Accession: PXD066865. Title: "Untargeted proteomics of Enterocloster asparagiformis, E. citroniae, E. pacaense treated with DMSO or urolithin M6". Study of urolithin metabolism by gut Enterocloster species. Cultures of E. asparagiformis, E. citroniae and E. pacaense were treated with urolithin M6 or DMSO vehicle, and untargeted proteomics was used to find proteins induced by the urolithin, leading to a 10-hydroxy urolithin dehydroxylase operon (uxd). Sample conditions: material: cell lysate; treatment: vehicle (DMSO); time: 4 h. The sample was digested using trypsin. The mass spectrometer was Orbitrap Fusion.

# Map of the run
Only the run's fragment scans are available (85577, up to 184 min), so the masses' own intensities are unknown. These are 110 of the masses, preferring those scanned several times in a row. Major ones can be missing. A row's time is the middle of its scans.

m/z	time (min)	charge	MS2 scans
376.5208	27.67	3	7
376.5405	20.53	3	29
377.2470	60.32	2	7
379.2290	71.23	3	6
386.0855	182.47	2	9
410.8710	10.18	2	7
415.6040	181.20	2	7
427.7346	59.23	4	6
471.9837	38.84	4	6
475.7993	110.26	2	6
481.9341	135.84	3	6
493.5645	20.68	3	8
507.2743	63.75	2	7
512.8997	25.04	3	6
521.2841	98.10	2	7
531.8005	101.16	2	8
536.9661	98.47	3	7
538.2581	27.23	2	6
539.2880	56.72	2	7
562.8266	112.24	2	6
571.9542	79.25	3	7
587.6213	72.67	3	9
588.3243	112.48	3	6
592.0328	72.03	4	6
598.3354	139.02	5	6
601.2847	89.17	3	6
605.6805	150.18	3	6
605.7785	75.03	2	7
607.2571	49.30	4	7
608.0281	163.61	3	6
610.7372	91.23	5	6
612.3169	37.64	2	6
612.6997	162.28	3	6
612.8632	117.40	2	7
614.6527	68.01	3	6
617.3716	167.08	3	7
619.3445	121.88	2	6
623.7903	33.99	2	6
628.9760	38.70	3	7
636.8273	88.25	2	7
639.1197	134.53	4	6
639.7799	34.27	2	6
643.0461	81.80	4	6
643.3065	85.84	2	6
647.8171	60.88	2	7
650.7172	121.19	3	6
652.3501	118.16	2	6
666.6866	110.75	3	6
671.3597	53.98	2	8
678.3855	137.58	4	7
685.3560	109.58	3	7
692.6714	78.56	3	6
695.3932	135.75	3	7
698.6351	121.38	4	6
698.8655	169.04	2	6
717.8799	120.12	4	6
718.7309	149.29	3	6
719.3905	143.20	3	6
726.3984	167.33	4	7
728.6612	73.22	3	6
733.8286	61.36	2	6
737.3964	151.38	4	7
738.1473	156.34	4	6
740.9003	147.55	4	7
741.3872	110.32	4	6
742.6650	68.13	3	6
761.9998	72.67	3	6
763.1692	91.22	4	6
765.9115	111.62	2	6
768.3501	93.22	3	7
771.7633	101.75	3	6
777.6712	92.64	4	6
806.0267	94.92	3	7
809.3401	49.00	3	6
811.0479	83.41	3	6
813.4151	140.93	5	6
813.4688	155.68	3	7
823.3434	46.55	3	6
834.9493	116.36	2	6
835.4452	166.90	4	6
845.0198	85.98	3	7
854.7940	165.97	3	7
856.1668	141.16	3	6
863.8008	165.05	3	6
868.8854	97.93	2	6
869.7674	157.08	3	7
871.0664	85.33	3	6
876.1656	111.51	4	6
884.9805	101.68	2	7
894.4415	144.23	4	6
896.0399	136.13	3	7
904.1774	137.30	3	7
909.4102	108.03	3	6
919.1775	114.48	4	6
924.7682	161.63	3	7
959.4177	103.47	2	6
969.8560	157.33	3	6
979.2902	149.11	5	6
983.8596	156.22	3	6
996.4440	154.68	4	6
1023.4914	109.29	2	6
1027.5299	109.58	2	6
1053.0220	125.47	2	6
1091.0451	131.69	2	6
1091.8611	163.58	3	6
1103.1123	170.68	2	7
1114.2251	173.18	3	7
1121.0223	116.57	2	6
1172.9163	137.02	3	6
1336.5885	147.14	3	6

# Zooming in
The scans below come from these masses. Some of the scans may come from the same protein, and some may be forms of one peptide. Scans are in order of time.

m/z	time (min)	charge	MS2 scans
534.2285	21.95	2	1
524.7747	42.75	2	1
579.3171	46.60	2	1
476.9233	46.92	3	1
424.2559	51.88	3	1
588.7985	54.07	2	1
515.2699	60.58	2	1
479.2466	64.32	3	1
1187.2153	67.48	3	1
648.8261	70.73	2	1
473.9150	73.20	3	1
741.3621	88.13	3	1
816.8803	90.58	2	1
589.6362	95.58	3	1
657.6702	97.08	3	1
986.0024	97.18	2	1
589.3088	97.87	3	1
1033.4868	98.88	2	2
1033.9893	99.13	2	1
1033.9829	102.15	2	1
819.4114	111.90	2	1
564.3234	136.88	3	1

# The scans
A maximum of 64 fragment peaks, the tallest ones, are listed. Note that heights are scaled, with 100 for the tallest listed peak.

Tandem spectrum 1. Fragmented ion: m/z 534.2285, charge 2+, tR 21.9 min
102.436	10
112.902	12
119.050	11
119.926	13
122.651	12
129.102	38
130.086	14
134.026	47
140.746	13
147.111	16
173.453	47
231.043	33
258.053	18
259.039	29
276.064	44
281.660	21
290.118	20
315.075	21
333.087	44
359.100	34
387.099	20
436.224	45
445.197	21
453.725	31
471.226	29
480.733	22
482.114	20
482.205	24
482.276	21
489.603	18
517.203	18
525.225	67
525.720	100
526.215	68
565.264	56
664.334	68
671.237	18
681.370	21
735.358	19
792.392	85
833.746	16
Peptide call: C[+58.0055]NGAVEC[+58.0055]KK (90%)
From: 4Fe-4S binding domain protein (CLOSTASPAR_04943, C0D6P5, [Clostridium] asparagiforme)
Identified fragments:
ion	m/z
y1-H2O	129.102
y1-NH3	130.086
a1	134.026
y1	147.111
b2-H2O	258.053
b2-NH3	259.039
b2	276.064
internal C[+58.0055]K	290.118
b3-H2O	315.075
b3	333.087
b4-NH3	387.099
y3	436.224
y8++	453.725
precursor-H2O++	525.225
precursor-NH3++	525.720
y4	565.264
y5	664.334
y6	735.358
y7	792.392

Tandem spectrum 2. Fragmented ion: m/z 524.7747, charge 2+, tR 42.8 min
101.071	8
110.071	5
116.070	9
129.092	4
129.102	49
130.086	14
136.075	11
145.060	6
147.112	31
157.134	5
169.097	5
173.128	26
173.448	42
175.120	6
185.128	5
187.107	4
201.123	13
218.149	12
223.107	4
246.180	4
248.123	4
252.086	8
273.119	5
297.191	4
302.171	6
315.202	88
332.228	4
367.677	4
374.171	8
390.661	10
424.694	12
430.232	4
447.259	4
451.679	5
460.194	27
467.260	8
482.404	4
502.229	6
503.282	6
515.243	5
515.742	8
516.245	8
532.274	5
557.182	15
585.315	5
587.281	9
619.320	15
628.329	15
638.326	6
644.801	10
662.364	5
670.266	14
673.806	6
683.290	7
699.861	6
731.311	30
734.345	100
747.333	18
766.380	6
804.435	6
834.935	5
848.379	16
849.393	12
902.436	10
Peptide call: DRAYIDPAK (99%)
From: 4Fe-4S binding domain protein (CLOSTASPAR_04943, C0D6P5, [Clostridium] asparagiforme)
Identified fragments:
ion	m/z
y1-H2O	129.102
y1-NH3	130.086
immonium Y	136.075
y1	147.112
y2-NH3	201.123
y2	218.149
y3-H2O	297.191
y3	315.202
b6++	367.677
y4	430.232
y8++	467.260
b5	619.320
b6	734.345
b8	902.436

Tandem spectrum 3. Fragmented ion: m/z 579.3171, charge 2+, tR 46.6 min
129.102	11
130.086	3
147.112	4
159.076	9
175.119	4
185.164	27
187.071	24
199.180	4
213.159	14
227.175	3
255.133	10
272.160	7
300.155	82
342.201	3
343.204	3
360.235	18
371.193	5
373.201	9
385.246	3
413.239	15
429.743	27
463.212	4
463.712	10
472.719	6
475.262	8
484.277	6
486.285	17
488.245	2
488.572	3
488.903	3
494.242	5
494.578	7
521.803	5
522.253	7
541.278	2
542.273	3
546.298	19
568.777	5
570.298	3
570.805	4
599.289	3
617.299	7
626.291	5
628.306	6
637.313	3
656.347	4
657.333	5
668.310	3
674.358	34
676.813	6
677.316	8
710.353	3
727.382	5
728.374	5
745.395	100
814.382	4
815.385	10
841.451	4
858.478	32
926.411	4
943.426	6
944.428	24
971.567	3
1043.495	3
Peptide call: DALIAQADGRK (99%)
From: 4Fe-4S binding domain protein (CLOSTASPAR_04943, C0D6P5, [Clostridium] asparagiforme)
Identified fragments:
ion	m/z
y1-H2O	129.102
y1-NH3	130.086
y1	147.112
a2	159.076
b2	187.071
internal LI-CO	199.180
internal LI	227.175
a3	272.160
b3	300.155
y3	360.235
y7++	373.201
a4	385.246
b4	413.239
y8++	429.743
y4	475.262
b5	484.277
y9++	486.285
y10++	521.803
y5	546.298
precursor-NH3++	570.805
y6-H2O	656.347
y6-NH3	657.333
y6	674.358
y7-H2O	727.382
y7-NH3	728.374
y7	745.395
y8-NH3	841.451
y8	858.478
y9	971.567
Probable second peptide in the scan: LVEWSHQEK (2+), giving b2 213.159, b3 342.201, y5 628.306, y6 814.382, y7 943.426

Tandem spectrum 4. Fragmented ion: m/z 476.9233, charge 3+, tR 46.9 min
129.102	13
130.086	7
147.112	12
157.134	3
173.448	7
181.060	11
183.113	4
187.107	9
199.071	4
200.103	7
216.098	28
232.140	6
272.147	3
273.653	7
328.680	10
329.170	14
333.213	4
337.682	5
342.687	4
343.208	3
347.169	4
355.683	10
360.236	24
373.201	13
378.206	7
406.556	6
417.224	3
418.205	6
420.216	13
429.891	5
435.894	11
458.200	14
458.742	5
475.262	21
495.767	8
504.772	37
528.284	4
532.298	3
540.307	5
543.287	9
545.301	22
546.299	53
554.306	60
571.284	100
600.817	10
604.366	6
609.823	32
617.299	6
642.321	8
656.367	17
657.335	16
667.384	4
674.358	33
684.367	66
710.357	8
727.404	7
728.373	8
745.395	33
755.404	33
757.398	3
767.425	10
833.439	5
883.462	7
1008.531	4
Compared with scan 3, this peptide measures about 271.13 Da heavier. The peaks in common include scan 3's y1, y3, y4, y5, y6, y7 and y7++. Moved by the same mass: that scan's b2 to 458.200 (b4 here), b3 to 571.284 (b5 here), b4 to 684.367 (b6 here), b5 to 755.404 (b7 here).
Peptide call: DRDALIAQADGRK (99%)
From: 4Fe-4S binding domain protein (CLOSTASPAR_04943, C0D6P5, [Clostridium] asparagiforme)
Identified fragments:
ion	m/z
y1-H2O	129.102
y1-NH3	130.086
y1	147.112
internal AQ	200.103
y5++	273.653
y6-H2O++	328.680
y6-NH3++	329.170
y6++	337.682
b6++	342.687
y3-NH3	343.208
y3	360.236
y7++	373.201
b7++	378.206
b4	458.200
y4	475.262
y5-H2O	528.284
a5	543.287
y5	546.299
b5	571.284
y6-NH3	657.335
y6	674.358
b6	684.367
y7-NH3	728.373
y7	745.395
b7	755.404
b8	883.462

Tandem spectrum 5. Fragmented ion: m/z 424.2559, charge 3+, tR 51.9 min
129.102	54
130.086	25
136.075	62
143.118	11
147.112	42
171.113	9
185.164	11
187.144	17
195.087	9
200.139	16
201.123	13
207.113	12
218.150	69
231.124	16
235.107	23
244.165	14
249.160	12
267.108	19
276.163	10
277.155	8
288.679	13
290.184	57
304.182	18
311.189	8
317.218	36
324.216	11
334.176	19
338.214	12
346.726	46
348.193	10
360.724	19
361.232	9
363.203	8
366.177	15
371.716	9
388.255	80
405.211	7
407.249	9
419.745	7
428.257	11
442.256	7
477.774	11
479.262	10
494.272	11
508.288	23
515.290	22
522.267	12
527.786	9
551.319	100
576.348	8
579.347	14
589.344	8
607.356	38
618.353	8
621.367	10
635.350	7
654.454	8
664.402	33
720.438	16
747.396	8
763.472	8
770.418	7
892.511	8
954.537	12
Peptide call: LKHEVLYAVAK (99%)
From: 4Fe-4S binding domain protein (CLOSTASPAR_04943, C0D6P5, [Clostridium] asparagiforme)
Identified fragments:
ion	m/z
y1-H2O	129.102
y1-NH3	130.086
immonium Y	136.075
internal AV-CO	143.118
y1	147.112
internal AV	171.113
y2-H2O	200.139
y2-NH3	201.123
internal YA-CO	207.113
y2	218.150
internal YA	235.107
internal LY-CO	249.160
internal HE	267.108
y5++	276.163
internal LY	277.155
b5++	304.182
y3	317.218
internal YAV	334.176
internal LYA	348.193
b6++	360.724
b3-H2O	361.232
internal HEV	366.177
y4	388.255
internal YAVA	405.211
b7++	442.256
b8++	477.774
internal HEVL	479.262
internal KHEV	494.272
b4	508.288
y9++	515.290
y5	551.319
b5-H2O	589.344
b5	607.356
y6	664.402
b6	720.438
y7	763.472
y8	892.511
b8	954.537

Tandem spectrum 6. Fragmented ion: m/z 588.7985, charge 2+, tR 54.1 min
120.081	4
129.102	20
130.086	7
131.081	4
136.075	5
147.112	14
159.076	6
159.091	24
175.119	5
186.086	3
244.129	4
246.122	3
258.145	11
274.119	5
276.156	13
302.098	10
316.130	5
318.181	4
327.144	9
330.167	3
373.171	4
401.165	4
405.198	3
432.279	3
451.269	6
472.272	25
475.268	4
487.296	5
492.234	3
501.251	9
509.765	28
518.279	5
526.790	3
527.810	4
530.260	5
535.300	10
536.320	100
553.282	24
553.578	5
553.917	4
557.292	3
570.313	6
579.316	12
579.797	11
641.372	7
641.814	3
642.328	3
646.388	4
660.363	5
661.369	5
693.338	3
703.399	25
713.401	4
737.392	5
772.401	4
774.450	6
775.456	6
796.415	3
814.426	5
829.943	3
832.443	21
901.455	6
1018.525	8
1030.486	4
Peptide call: ASWEGKLEEK (99%)
From: 4Fe-4S binding domain protein (CLOSTASPAR_04943, C0D6P5, [Clostridium] asparagiforme)
Identified fragments:
ion	m/z
y1-H2O	129.102
y1-NH3	130.086
a2	131.081
y1	147.112
b2	159.076
immonium W	159.091
internal SW-CO	246.122
y2-H2O	258.145
internal SW	274.119
y2	276.156
internal WE	316.130
b3-H2O	327.144
b6++	330.167
y3	405.198
y4-NH3	501.251
y8++	509.765
y4	518.279
y9++	553.282
precursor-H2O++	579.797
y5	646.388
y6	703.399
b7	772.401
y7-H2O	814.426
y7	832.443
b8	901.455
y8	1018.525
b9	1030.486

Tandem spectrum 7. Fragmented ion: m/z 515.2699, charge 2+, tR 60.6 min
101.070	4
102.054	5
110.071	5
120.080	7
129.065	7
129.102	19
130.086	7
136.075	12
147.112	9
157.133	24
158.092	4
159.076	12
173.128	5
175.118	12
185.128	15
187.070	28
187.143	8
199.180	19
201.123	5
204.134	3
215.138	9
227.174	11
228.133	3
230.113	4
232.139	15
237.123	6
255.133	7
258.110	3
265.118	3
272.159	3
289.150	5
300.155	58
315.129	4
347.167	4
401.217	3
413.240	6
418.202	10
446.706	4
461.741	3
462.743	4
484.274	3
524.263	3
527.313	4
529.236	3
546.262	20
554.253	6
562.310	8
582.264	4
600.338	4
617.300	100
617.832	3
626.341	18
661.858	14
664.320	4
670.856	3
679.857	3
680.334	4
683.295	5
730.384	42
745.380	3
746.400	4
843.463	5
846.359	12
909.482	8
Compared with scan 3, the neutral mass is about 128.09 Da lighter. Recurring here: scan 3's b2, b3, b4 and b5. Shifted by that mass: scan 3's y3 to 232.139 (y2 here), y4 to 347.167 (y3 here), y5 to 418.202 (y4 here), y6 to 546.262 (y5 here), y7 to 617.300 (y6 here).
Peptide call: DALIAQADGR (99%)
From: 4Fe-4S binding domain protein (CLOSTASPAR_04943, C0D6P5, [Clostridium] asparagiforme)
Identified fragments:
ion	m/z
immonium Q	101.070
internal AL-CO	157.133
y1-NH3	158.092
a2	159.076
y1	175.118
internal AL	185.128
b2	187.070
internal LI-CO	199.180
internal LI	227.174
y2	232.139
y5-NH3++	265.118
a3	272.159
b3	300.155
internal QAD	315.129
y3	347.167
b4	413.240
y4	418.202
b5	484.274
y5-NH3	529.236
y5	546.262
y6	617.300
y7	730.384
y8	843.463

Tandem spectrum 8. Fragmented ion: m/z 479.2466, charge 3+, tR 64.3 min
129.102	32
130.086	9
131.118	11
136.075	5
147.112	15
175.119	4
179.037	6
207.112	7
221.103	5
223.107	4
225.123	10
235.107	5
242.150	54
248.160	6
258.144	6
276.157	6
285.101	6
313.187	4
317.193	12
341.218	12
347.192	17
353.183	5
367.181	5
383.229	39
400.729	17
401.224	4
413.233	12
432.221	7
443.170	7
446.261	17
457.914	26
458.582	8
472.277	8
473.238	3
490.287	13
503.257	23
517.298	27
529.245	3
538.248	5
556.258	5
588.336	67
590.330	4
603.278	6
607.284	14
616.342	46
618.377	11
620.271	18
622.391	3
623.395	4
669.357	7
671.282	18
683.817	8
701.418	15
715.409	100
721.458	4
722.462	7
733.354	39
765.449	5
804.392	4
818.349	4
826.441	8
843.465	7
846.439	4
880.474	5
Peptide call: HM[Oxidation]TGLDFKEITK (75%)
Identified fragments:
ion	m/z
y1-H2O	129.102
y1-NH3	130.086
y1	147.112
b2-CH4SO	221.103
y2	248.160
b2	285.101
y6++	383.229
b4	443.170
precursor-CH4SO+++	457.914
y4-H2O	472.277
precursor-H2O+++	473.238
y4	490.287
b9-H2O++	529.245
b9++	538.248
b5	556.258
b6-CH4SO	607.284
y5	618.377
b6	671.282
y6	765.449
b7	818.349
y7	880.474

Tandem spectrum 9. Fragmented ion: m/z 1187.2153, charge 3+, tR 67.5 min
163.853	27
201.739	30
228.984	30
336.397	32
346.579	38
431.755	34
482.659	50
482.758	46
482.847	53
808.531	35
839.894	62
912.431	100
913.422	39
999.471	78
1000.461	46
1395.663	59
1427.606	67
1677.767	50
Peptide call: TGGEAEADKPAGSAANPEAASPANPEAVSPSPEEPEK (60%)
From: Transcription antitermination protein NusB (nusB, C0DBX3, [Clostridium] asparagiforme), if the peptide is right
Identified fragments:
ion	m/z
y8	912.431
y9	999.471
y13	1395.663
y16	1677.767

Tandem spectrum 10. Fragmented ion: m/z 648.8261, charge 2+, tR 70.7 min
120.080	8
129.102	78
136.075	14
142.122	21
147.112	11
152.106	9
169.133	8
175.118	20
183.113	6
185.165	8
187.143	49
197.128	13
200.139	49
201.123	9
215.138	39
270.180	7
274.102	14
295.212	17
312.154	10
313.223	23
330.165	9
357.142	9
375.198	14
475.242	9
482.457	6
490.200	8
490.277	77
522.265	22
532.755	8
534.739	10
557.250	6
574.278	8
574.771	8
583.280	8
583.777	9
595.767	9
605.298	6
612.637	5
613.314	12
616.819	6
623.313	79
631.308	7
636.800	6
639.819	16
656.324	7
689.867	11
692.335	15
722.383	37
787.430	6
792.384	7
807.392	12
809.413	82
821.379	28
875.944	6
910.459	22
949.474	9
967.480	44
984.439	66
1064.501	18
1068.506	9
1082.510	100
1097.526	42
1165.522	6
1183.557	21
Peptide call: LTDGTSVTFAER (99%)
From: AroM family protein (WMQ36_21700, A0ABV1DB38, Enterocloster hominis)
Identified fragments:
ion	m/z
immonium F	120.080
y1	175.118
internal VT-H2O	183.113
a2	187.143
b2-H2O	197.128
internal VT	201.123
b2	215.138
internal TDG	274.102
b3-H2O	312.154
b3	330.165
y3	375.198
y9-H2O++	475.242
y4	522.265
y10-H2O++	532.755
b6-H2O	557.250
y11-H2O++	583.280
y11-H2O++ M+1	583.777
y5-H2O	605.298
y5	623.313
precursor-H2O++	639.819
b7-H2O	656.324
y6	722.383
y7-NH3	792.384
y7	809.413
y8	910.459
y9-H2O	949.474
y9	967.480
y10-H2O	1064.501
y10	1082.510
y11	1183.557
Probable second peptide in the scan: AKIYESDPFAR (2+), giving b2 200.139, b3 313.223, y4 490.277, y6 692.335, y7 821.379, y8 984.439, y9 1097.526

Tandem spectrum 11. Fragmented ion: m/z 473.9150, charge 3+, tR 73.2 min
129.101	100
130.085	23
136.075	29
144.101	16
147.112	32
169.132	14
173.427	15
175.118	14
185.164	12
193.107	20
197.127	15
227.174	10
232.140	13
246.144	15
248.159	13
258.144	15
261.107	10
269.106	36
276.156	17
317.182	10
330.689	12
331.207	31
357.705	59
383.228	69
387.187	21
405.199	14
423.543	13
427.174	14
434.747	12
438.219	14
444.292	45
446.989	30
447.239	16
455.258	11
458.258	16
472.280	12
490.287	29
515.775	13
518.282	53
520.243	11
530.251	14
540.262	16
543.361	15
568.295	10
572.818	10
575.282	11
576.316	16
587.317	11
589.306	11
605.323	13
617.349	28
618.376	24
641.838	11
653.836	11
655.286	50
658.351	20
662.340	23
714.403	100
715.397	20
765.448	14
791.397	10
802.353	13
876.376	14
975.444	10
Peptide call: HMTGLDFKEITK (75%)
Identified fragments:
ion	m/z
y1-H2O	129.101
y1-NH3	130.085
y1	147.112
y2	248.159
b2	269.106
y6++	383.228
internal TGLD	387.187
b4	427.174
y4-H2O	472.280
y4	490.287
b9++	530.251
b5	540.262
y10++	576.316
y5	618.376
y11++	641.838
b6	655.286
y6	765.448
b7	802.353

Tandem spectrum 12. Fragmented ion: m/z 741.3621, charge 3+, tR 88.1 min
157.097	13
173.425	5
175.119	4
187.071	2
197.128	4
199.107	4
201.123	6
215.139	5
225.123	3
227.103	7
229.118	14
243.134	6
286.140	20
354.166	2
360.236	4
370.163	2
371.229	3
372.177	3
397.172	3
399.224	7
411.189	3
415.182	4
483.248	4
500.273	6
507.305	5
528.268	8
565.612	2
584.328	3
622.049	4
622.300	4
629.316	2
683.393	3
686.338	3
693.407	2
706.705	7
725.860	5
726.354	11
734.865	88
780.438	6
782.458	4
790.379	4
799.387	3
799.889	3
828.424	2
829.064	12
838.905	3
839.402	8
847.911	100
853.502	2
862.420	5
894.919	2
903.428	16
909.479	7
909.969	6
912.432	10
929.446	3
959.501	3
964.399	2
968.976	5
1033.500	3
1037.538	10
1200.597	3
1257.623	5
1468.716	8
Peptide call: GVELEPEPNGYQESSVFGKR (99%)
From: 4Fe-4S binding domain protein (CLOSTASPAR_04943, C0D6P5, [Clostridium] asparagiforme)
Identified fragments:
ion	m/z
b2	157.097
y1	175.119
internal EP-CO	199.107
internal VE-CO	201.123
internal EL-CO	215.139
internal EL-H2O	225.123
internal EP	227.103
internal VE	229.118
internal EL	243.134
b3	286.140
internal ELE-H2O	354.166
y3	360.236
a4	371.229
internal ELE	372.177
b4	399.224
a5	500.273
y4	507.305
b5	528.268
y11++	629.316
y12++	686.338
y6	693.407
y13-H2O++	725.860
y13-NH3++	726.354
y13++	734.865
y7	780.438
y14-H2O++	790.379
y14++	799.387
y14++ M+1	799.889
y15-H2O++	838.905
y15-NH3++	839.402
y15++	847.911
y16-H2O++	903.428
y8	909.479
y16++	912.432
y17++	968.976
y18++	1033.500
y9	1037.538
y10	1200.597
y11	1257.623
y13	1468.716

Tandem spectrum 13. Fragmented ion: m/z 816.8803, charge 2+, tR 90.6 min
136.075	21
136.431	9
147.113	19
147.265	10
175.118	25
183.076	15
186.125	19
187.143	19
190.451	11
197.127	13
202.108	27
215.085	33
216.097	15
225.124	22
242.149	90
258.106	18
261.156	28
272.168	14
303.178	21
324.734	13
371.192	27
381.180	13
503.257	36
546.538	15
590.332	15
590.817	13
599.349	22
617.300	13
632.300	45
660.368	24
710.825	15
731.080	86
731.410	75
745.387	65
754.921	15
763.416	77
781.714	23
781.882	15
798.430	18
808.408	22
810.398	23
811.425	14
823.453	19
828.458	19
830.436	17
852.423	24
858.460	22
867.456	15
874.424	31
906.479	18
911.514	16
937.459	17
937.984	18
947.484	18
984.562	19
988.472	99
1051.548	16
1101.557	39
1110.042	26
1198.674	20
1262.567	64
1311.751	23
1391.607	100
Peptide call: LQEC[+58.0055]INELEAEGAR (90%)
From: AroM family protein (WMQ36_21700, A0ABV1DB38, Enterocloster hominis)
Identified fragments:
ion	m/z
y1	175.118
b2-NH3	225.124
b2	242.149
internal AEG	258.106
y3	303.178
b3	371.192
y5	503.257
y6	632.300
y7	745.387
y8	874.424
y9	988.472
y10	1101.557
y11	1262.567
y12	1391.607

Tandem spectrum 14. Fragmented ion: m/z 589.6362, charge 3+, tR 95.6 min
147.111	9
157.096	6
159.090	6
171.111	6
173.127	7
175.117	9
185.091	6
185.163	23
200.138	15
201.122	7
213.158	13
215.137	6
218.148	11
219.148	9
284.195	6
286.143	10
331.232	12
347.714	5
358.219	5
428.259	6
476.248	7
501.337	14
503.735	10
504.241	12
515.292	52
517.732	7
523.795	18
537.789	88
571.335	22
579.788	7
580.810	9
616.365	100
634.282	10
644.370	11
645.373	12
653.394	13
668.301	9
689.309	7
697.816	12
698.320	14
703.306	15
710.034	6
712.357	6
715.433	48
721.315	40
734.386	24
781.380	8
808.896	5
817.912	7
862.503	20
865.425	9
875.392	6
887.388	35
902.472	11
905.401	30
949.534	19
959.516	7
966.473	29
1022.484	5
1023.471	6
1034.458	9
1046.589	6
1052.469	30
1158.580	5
Peptide call: KFGGDESPSFVN[Deamidated]GILAK (99%)
From: Transcription antitermination protein NusB (nusB, C0DBX3, [Clostridium] asparagiforme)
Identified fragments:
ion	m/z
y1	147.111
internal SP-CO	157.096
internal GI	171.111
internal SP	185.091
y2-H2O	200.138
y2-NH3	201.122
y2	218.148
internal GIL	284.195
y3	331.232
y7++	358.219
y5	501.337
y10-NH3++	515.292
b10-H2O++	517.732
y10++	523.795
y6	616.365
b6	634.282
b7-H2O	703.306
y7	715.433
b7	721.315
y8	862.503
b9-H2O	887.388
b9	905.401
y9	949.534
b10-H2O	1034.458
y10	1046.589
b10	1052.469

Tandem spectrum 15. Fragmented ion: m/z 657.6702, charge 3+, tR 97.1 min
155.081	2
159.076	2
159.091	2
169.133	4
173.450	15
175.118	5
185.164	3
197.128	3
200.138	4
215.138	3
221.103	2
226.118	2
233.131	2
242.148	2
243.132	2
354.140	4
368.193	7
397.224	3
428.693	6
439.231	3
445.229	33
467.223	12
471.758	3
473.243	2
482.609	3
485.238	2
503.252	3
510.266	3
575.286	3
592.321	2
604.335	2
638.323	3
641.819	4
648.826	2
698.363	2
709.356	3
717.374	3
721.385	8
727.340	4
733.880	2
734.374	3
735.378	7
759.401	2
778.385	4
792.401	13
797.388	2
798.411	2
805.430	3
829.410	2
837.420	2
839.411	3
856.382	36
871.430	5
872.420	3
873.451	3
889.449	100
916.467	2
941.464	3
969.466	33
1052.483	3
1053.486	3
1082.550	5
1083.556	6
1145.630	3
Peptide call: THDIPYEIIPGPQATYR (99%)
From: 4Fe-4S binding domain protein (CLOSTASPAR_04943, C0D6P5, [Clostridium] asparagiforme)
Identified fragments:
ion	m/z
internal PG	155.081
y1	175.118
internal EI-CO	215.138
b2-H2O	221.103
internal PQ	226.118
internal EI	243.132
b3	354.140
y6++	368.193
b7++	428.693
y3	439.231
y8++	445.229
b4	467.223
b8++	485.238
internal IPYE	503.252
y4	510.266
y5	638.323
b6	727.340
y6	735.378
y7	792.401
b7	856.382
y8-NH3	872.420
y8	889.449
a8	941.464
b8	969.466
b9	1082.550
b9 M+1	1083.556

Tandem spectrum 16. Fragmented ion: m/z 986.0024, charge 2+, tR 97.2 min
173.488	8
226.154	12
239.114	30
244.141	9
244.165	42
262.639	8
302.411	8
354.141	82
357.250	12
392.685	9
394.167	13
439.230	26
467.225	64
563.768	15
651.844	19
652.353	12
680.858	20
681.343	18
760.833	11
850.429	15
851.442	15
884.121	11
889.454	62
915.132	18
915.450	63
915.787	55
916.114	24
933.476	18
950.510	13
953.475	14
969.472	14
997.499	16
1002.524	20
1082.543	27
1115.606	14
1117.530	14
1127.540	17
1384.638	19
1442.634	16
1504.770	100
The same neutral mass as scan 15, in a different charge state and at about the same time. The peaks in common include that scan's b3, b4, b8, b9, y3 and y8.
Peptide call: THDIPYEIIPGPQATYR (90%)
From: 4Fe-4S binding domain protein (CLOSTASPAR_04943, C0D6P5, [Clostridium] asparagiforme)
Identified fragments:
ion	m/z
b2	239.114
b3	354.141
y3	439.230
b4	467.225
y8	889.454
b8	969.472
y9	1002.524
b9	1082.543
y10	1115.606
y13	1504.770

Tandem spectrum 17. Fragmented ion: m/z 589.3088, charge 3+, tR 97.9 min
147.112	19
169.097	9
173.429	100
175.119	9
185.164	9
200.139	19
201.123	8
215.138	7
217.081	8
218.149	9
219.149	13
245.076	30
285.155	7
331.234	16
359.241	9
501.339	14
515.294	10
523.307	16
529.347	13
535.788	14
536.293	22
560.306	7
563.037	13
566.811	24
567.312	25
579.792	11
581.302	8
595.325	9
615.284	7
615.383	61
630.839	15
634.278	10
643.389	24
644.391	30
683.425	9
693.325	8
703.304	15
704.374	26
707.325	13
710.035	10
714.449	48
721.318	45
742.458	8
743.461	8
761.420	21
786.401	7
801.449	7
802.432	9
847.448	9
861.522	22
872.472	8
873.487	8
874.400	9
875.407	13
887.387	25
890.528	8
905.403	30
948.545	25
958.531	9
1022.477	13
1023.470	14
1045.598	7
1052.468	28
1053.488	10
Compared with scan 14, the neutral mass is about 0.98 Da lighter. The peaks in common include that scan's b6, b7, b9, b10, y1, y2, y3 and y5. Shifted by that mass: scan 14's y6 to 615.383, y7 to 714.449, y8 to 861.522, y9 to 948.545, y10 to 1045.598.
Peptide call: KFGGDESPSFVNGILAK (99%)
From: Transcription antitermination protein NusB (nusB, C0DBX3, [Clostridium] asparagiforme)
Identified fragments:
ion	m/z
y1	147.112
y2-H2O	200.139
y2-NH3	201.123
y2	218.149
internal NGI	285.155
y3	331.234
y5	501.339
y10++	523.307
y11++	566.811
y11++ M+1	567.312
y6	615.383
b6	634.278
a7	693.325
b7-H2O	703.304
y7	714.449
b7	721.318
y8	861.522
b9-H2O	887.387
b9	905.403
y9	948.545
y10	1045.598
b10	1052.468

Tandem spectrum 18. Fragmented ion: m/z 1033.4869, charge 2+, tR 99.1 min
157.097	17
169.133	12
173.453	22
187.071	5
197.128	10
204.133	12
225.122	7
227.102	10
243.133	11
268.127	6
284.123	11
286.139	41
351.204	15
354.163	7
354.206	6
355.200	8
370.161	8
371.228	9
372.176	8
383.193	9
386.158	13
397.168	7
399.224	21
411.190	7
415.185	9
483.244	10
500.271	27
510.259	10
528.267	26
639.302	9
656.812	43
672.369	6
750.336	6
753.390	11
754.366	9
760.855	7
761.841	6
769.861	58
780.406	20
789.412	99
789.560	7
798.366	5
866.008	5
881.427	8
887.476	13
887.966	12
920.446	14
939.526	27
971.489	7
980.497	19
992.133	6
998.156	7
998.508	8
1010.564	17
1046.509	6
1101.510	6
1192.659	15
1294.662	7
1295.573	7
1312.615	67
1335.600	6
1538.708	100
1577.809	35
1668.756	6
Against scan 12, the neutral mass is about 156.11 Da lighter. Shared peaks include that scan's b2, b3, b4 and b5. Moved by the same mass: scan 12's y3 to 204.133 (y2 here), y4 to 351.204 (y3 here), y9 to 881.427 (y8 here), y11 to 1101.510 (y10 here), y13 to 1312.615 (y12 here).
Peptide call: GVELEPEPNGYQESSVFGK (99%)
From: 4Fe-4S binding domain protein (CLOSTASPAR_04943, C0D6P5, [Clostridium] asparagiforme)
Identified fragments:
ion	m/z
b2	157.097
y2	204.133
internal EL-H2O	225.122
internal EP	227.102
internal EL	243.133
b3-H2O	268.127
b3	286.139
y3	351.204
a4	371.228
internal ELE	372.176
b4	399.224
a5	500.271
b5-H2O	510.259
b5	528.267
y12++	656.812
b7	754.366
y14-H2O++	760.855
y14++	769.861
y8	881.427
y10	1101.510
b12-H2O	1295.573
y12	1312.615
y14	1538.708

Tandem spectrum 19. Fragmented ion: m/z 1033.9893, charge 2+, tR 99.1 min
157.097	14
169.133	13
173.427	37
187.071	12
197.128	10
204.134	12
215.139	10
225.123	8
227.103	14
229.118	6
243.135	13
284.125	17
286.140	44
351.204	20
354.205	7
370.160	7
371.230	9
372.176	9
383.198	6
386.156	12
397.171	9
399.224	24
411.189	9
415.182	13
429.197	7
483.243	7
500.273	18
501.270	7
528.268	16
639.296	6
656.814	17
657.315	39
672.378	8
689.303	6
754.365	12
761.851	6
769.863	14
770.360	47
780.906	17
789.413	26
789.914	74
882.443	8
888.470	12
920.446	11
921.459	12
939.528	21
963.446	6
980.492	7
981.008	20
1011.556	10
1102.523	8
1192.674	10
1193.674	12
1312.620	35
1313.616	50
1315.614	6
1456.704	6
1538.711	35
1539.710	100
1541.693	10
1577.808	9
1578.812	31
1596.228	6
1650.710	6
Peptide call: GVELEPEPNGYQESSVFGK picked at isotope +1 (90%)
From: 4Fe-4S binding domain protein (CLOSTASPAR_04943, C0D6P5, [Clostridium] asparagiforme)
Identified fragments:
ion	m/z
b2	157.097
y2	204.134
b3	286.140
y3	351.204
a4	371.230
internal ELE	372.176
b4	399.224
a5	500.273
b5	528.268
y12++	656.814
y12++ M+1	657.315
b7	754.365
y14++	769.863
y14++ M+1	770.360
y12	1312.620
b12	1313.616
y14	1538.711
y14 M+1	1539.710

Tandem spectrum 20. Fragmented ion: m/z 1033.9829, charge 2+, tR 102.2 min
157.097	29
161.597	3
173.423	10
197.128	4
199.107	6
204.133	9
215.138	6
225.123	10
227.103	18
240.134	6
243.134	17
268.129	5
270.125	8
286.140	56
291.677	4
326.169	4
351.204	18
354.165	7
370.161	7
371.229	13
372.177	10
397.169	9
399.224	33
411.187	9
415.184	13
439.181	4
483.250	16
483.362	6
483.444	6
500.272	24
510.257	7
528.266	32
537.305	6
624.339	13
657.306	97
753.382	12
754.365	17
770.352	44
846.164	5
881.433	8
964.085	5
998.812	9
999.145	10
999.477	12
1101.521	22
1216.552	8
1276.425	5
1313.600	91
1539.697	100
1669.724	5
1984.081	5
Relative to scan 18, the neutral mass is about 0.99 Da heavier. The peaks in common include scan 18's b3, b4, b5, b7, y2, y3, y8 and y10. Moved by the same mass, divided by the ion's charge: scan 18's y12 to 1313.600, y12++ to 657.306, y14 to 1539.697, y14++ to 770.352.
Peptide call: GVELEPEPN[Deamidated]GYQESSVFGK (99%)
From: 4Fe-4S binding domain protein (CLOSTASPAR_04943, C0D6P5, [Clostridium] asparagiforme)
Identified fragments:
ion	m/z
b2	157.097
internal EP-CO	199.107
y2	204.133
internal EL-CO	215.138
internal EL-H2O	225.123
internal EP	227.103
internal EL	243.134
b3-H2O	268.129
b3	286.140
y3	351.204
internal ELE-H2O	354.165
a4	371.229
internal ELE	372.177
b4	399.224
internal PEPN[Deamidated]	439.181
a5	500.272
b5-H2O	510.257
b5	528.266
y5	537.305
y6	624.339
y12++	657.306
y7	753.382
b7	754.365
y14++	770.352
y8	881.433
y10	1101.521
y11	1216.552
y12	1313.600
y14	1539.697

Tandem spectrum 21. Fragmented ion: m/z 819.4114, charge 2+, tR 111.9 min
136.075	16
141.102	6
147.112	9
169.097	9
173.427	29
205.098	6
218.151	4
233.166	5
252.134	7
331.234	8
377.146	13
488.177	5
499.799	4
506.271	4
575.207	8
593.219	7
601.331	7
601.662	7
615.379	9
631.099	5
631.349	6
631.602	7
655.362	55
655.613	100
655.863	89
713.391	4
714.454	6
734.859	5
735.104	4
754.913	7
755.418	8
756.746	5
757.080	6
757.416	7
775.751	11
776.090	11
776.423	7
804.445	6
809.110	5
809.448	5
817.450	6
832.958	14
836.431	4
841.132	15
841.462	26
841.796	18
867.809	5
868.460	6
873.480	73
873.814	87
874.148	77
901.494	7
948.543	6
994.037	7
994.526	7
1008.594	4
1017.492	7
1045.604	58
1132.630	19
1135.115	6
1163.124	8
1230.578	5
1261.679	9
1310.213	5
Relative to scan 17, the neutral mass is about 128.10 Da lighter. Recurring here: that scan's y1, y2, y3, y6, y7, y9 and y10. Moved by the same mass: scan 17's b7 to 593.219 (b6 here).
Peptide call: FGGDESPSFVNGILAK (99%)
From: Transcription antitermination protein NusB (nusB, C0DBX3, [Clostridium] asparagiforme)
Identified fragments:
ion	m/z
y1	147.112
b2	205.098
y2	218.151
y3	331.234
b4	377.146
b5-H2O	488.177
b6-H2O	575.207
b6	593.219
y6	615.379
y12++	631.349
y7	714.454
y9	948.543
y10	1045.604
y11	1132.630
y12	1261.679

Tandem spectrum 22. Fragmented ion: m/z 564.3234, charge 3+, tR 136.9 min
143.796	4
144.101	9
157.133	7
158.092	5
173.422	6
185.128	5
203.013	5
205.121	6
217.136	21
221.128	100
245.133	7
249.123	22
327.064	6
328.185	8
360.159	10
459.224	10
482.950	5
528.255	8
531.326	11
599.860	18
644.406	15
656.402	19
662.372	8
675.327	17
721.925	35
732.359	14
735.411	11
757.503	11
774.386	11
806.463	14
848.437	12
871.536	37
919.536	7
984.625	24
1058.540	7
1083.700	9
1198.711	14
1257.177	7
Peptide call: TFMIDVINLIQAGKK (99%)
From: 4Fe-4S binding domain protein (CLOSTASPAR_04943, C0D6P5, [Clostridium] asparagiforme)
Identified fragments:
ion	m/z
internal MI-CO	217.136
a2	221.128
internal MI	245.133
b2	249.123
internal IDV	328.185
internal MID	360.159
internal MIDV	459.224
y5	531.326
y11++	599.860
y6	644.406
y12++	656.402
y13++	721.925
y7	757.503
y8	871.536
y9	984.625
y10	1083.700
y11	1198.711

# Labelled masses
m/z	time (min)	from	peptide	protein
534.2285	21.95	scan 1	C[+58.0055]NGAVEC[+58.0055]KK	4Fe-4S binding domain protein (C0D6P5)
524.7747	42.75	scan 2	DRAYIDPAK	4Fe-4S binding domain protein (C0D6P5)
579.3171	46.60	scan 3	DALIAQADGRK	4Fe-4S binding domain protein (C0D6P5)
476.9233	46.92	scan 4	DRDALIAQADGRK	4Fe-4S binding domain protein (C0D6P5)
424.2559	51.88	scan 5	LKHEVLYAVAK	4Fe-4S binding domain protein (C0D6P5)
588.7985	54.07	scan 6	ASWEGKLEEK	4Fe-4S binding domain protein (C0D6P5)
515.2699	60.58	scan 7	DALIAQADGR	4Fe-4S binding domain protein (C0D6P5)
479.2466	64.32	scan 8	HM[Oxidation]TGLDFKEITK (uncertain)	-
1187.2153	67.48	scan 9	TGGEAEADKPAGSAANPEAASPANPEAVSPSPEEPEK (uncertain)	nusB, if the peptide is right
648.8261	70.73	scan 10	LTDGTSVTFAER	AroM family protein (A0ABV1DB38)
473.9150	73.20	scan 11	HMTGLDFKEITK (uncertain)	-
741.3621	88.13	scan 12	GVELEPEPNGYQESSVFGKR	4Fe-4S binding domain protein (C0D6P5)
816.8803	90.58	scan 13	LQEC[+58.0055]INELEAEGAR	AroM family protein (A0ABV1DB38)
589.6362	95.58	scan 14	KFGGDESPSFVN[Deamidated]GILAK	nusB
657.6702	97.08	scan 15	THDIPYEIIPGPQATYR	4Fe-4S binding domain protein (C0D6P5)
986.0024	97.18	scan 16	THDIPYEIIPGPQATYR	4Fe-4S binding domain protein (C0D6P5)
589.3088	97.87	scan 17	KFGGDESPSFVNGILAK	nusB
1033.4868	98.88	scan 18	GVELEPEPNGYQESSVFGK	4Fe-4S binding domain protein (C0D6P5)
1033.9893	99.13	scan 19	GVELEPEPNGYQESSVFGK picked at isotope +1	4Fe-4S binding domain protein (C0D6P5)
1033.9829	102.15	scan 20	GVELEPEPN[Deamidated]GYQESSVFGK	4Fe-4S binding domain protein (C0D6P5)
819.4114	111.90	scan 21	FGGDESPSFVNGILAK	nusB
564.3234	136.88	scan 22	TFMIDVINLIQAGKK	4Fe-4S binding domain protein (C0D6P5)

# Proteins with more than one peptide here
- Scans 1, 2, 3, 4, 5, 6, 7, 12, 15, 16, 18, 19, 20 and 22: 11 peptides of 4Fe-4S binding domain protein (CLOSTASPAR_04943, C0D6P5, [Clostridium] asparagiforme). These scans cover residues 11-48, 122-130, 196-210, 357-376, 406-414 and 454-466 of its 484 residues.
- Scans 10 and 13: 2 peptides of AroM family protein (WMQ36_21700, A0ABV1DB38, Enterocloster hominis). These scans cover residues 60-71 and 77-90 of its 224 residues.
- Scans 14, 17 and 21: 2 peptides of Transcription antitermination protein NusB (nusB, C0DBX3, [Clostridium] asparagiforme). These scans cover residues 130-146 of its 197 residues. Scan 9 may belong here too.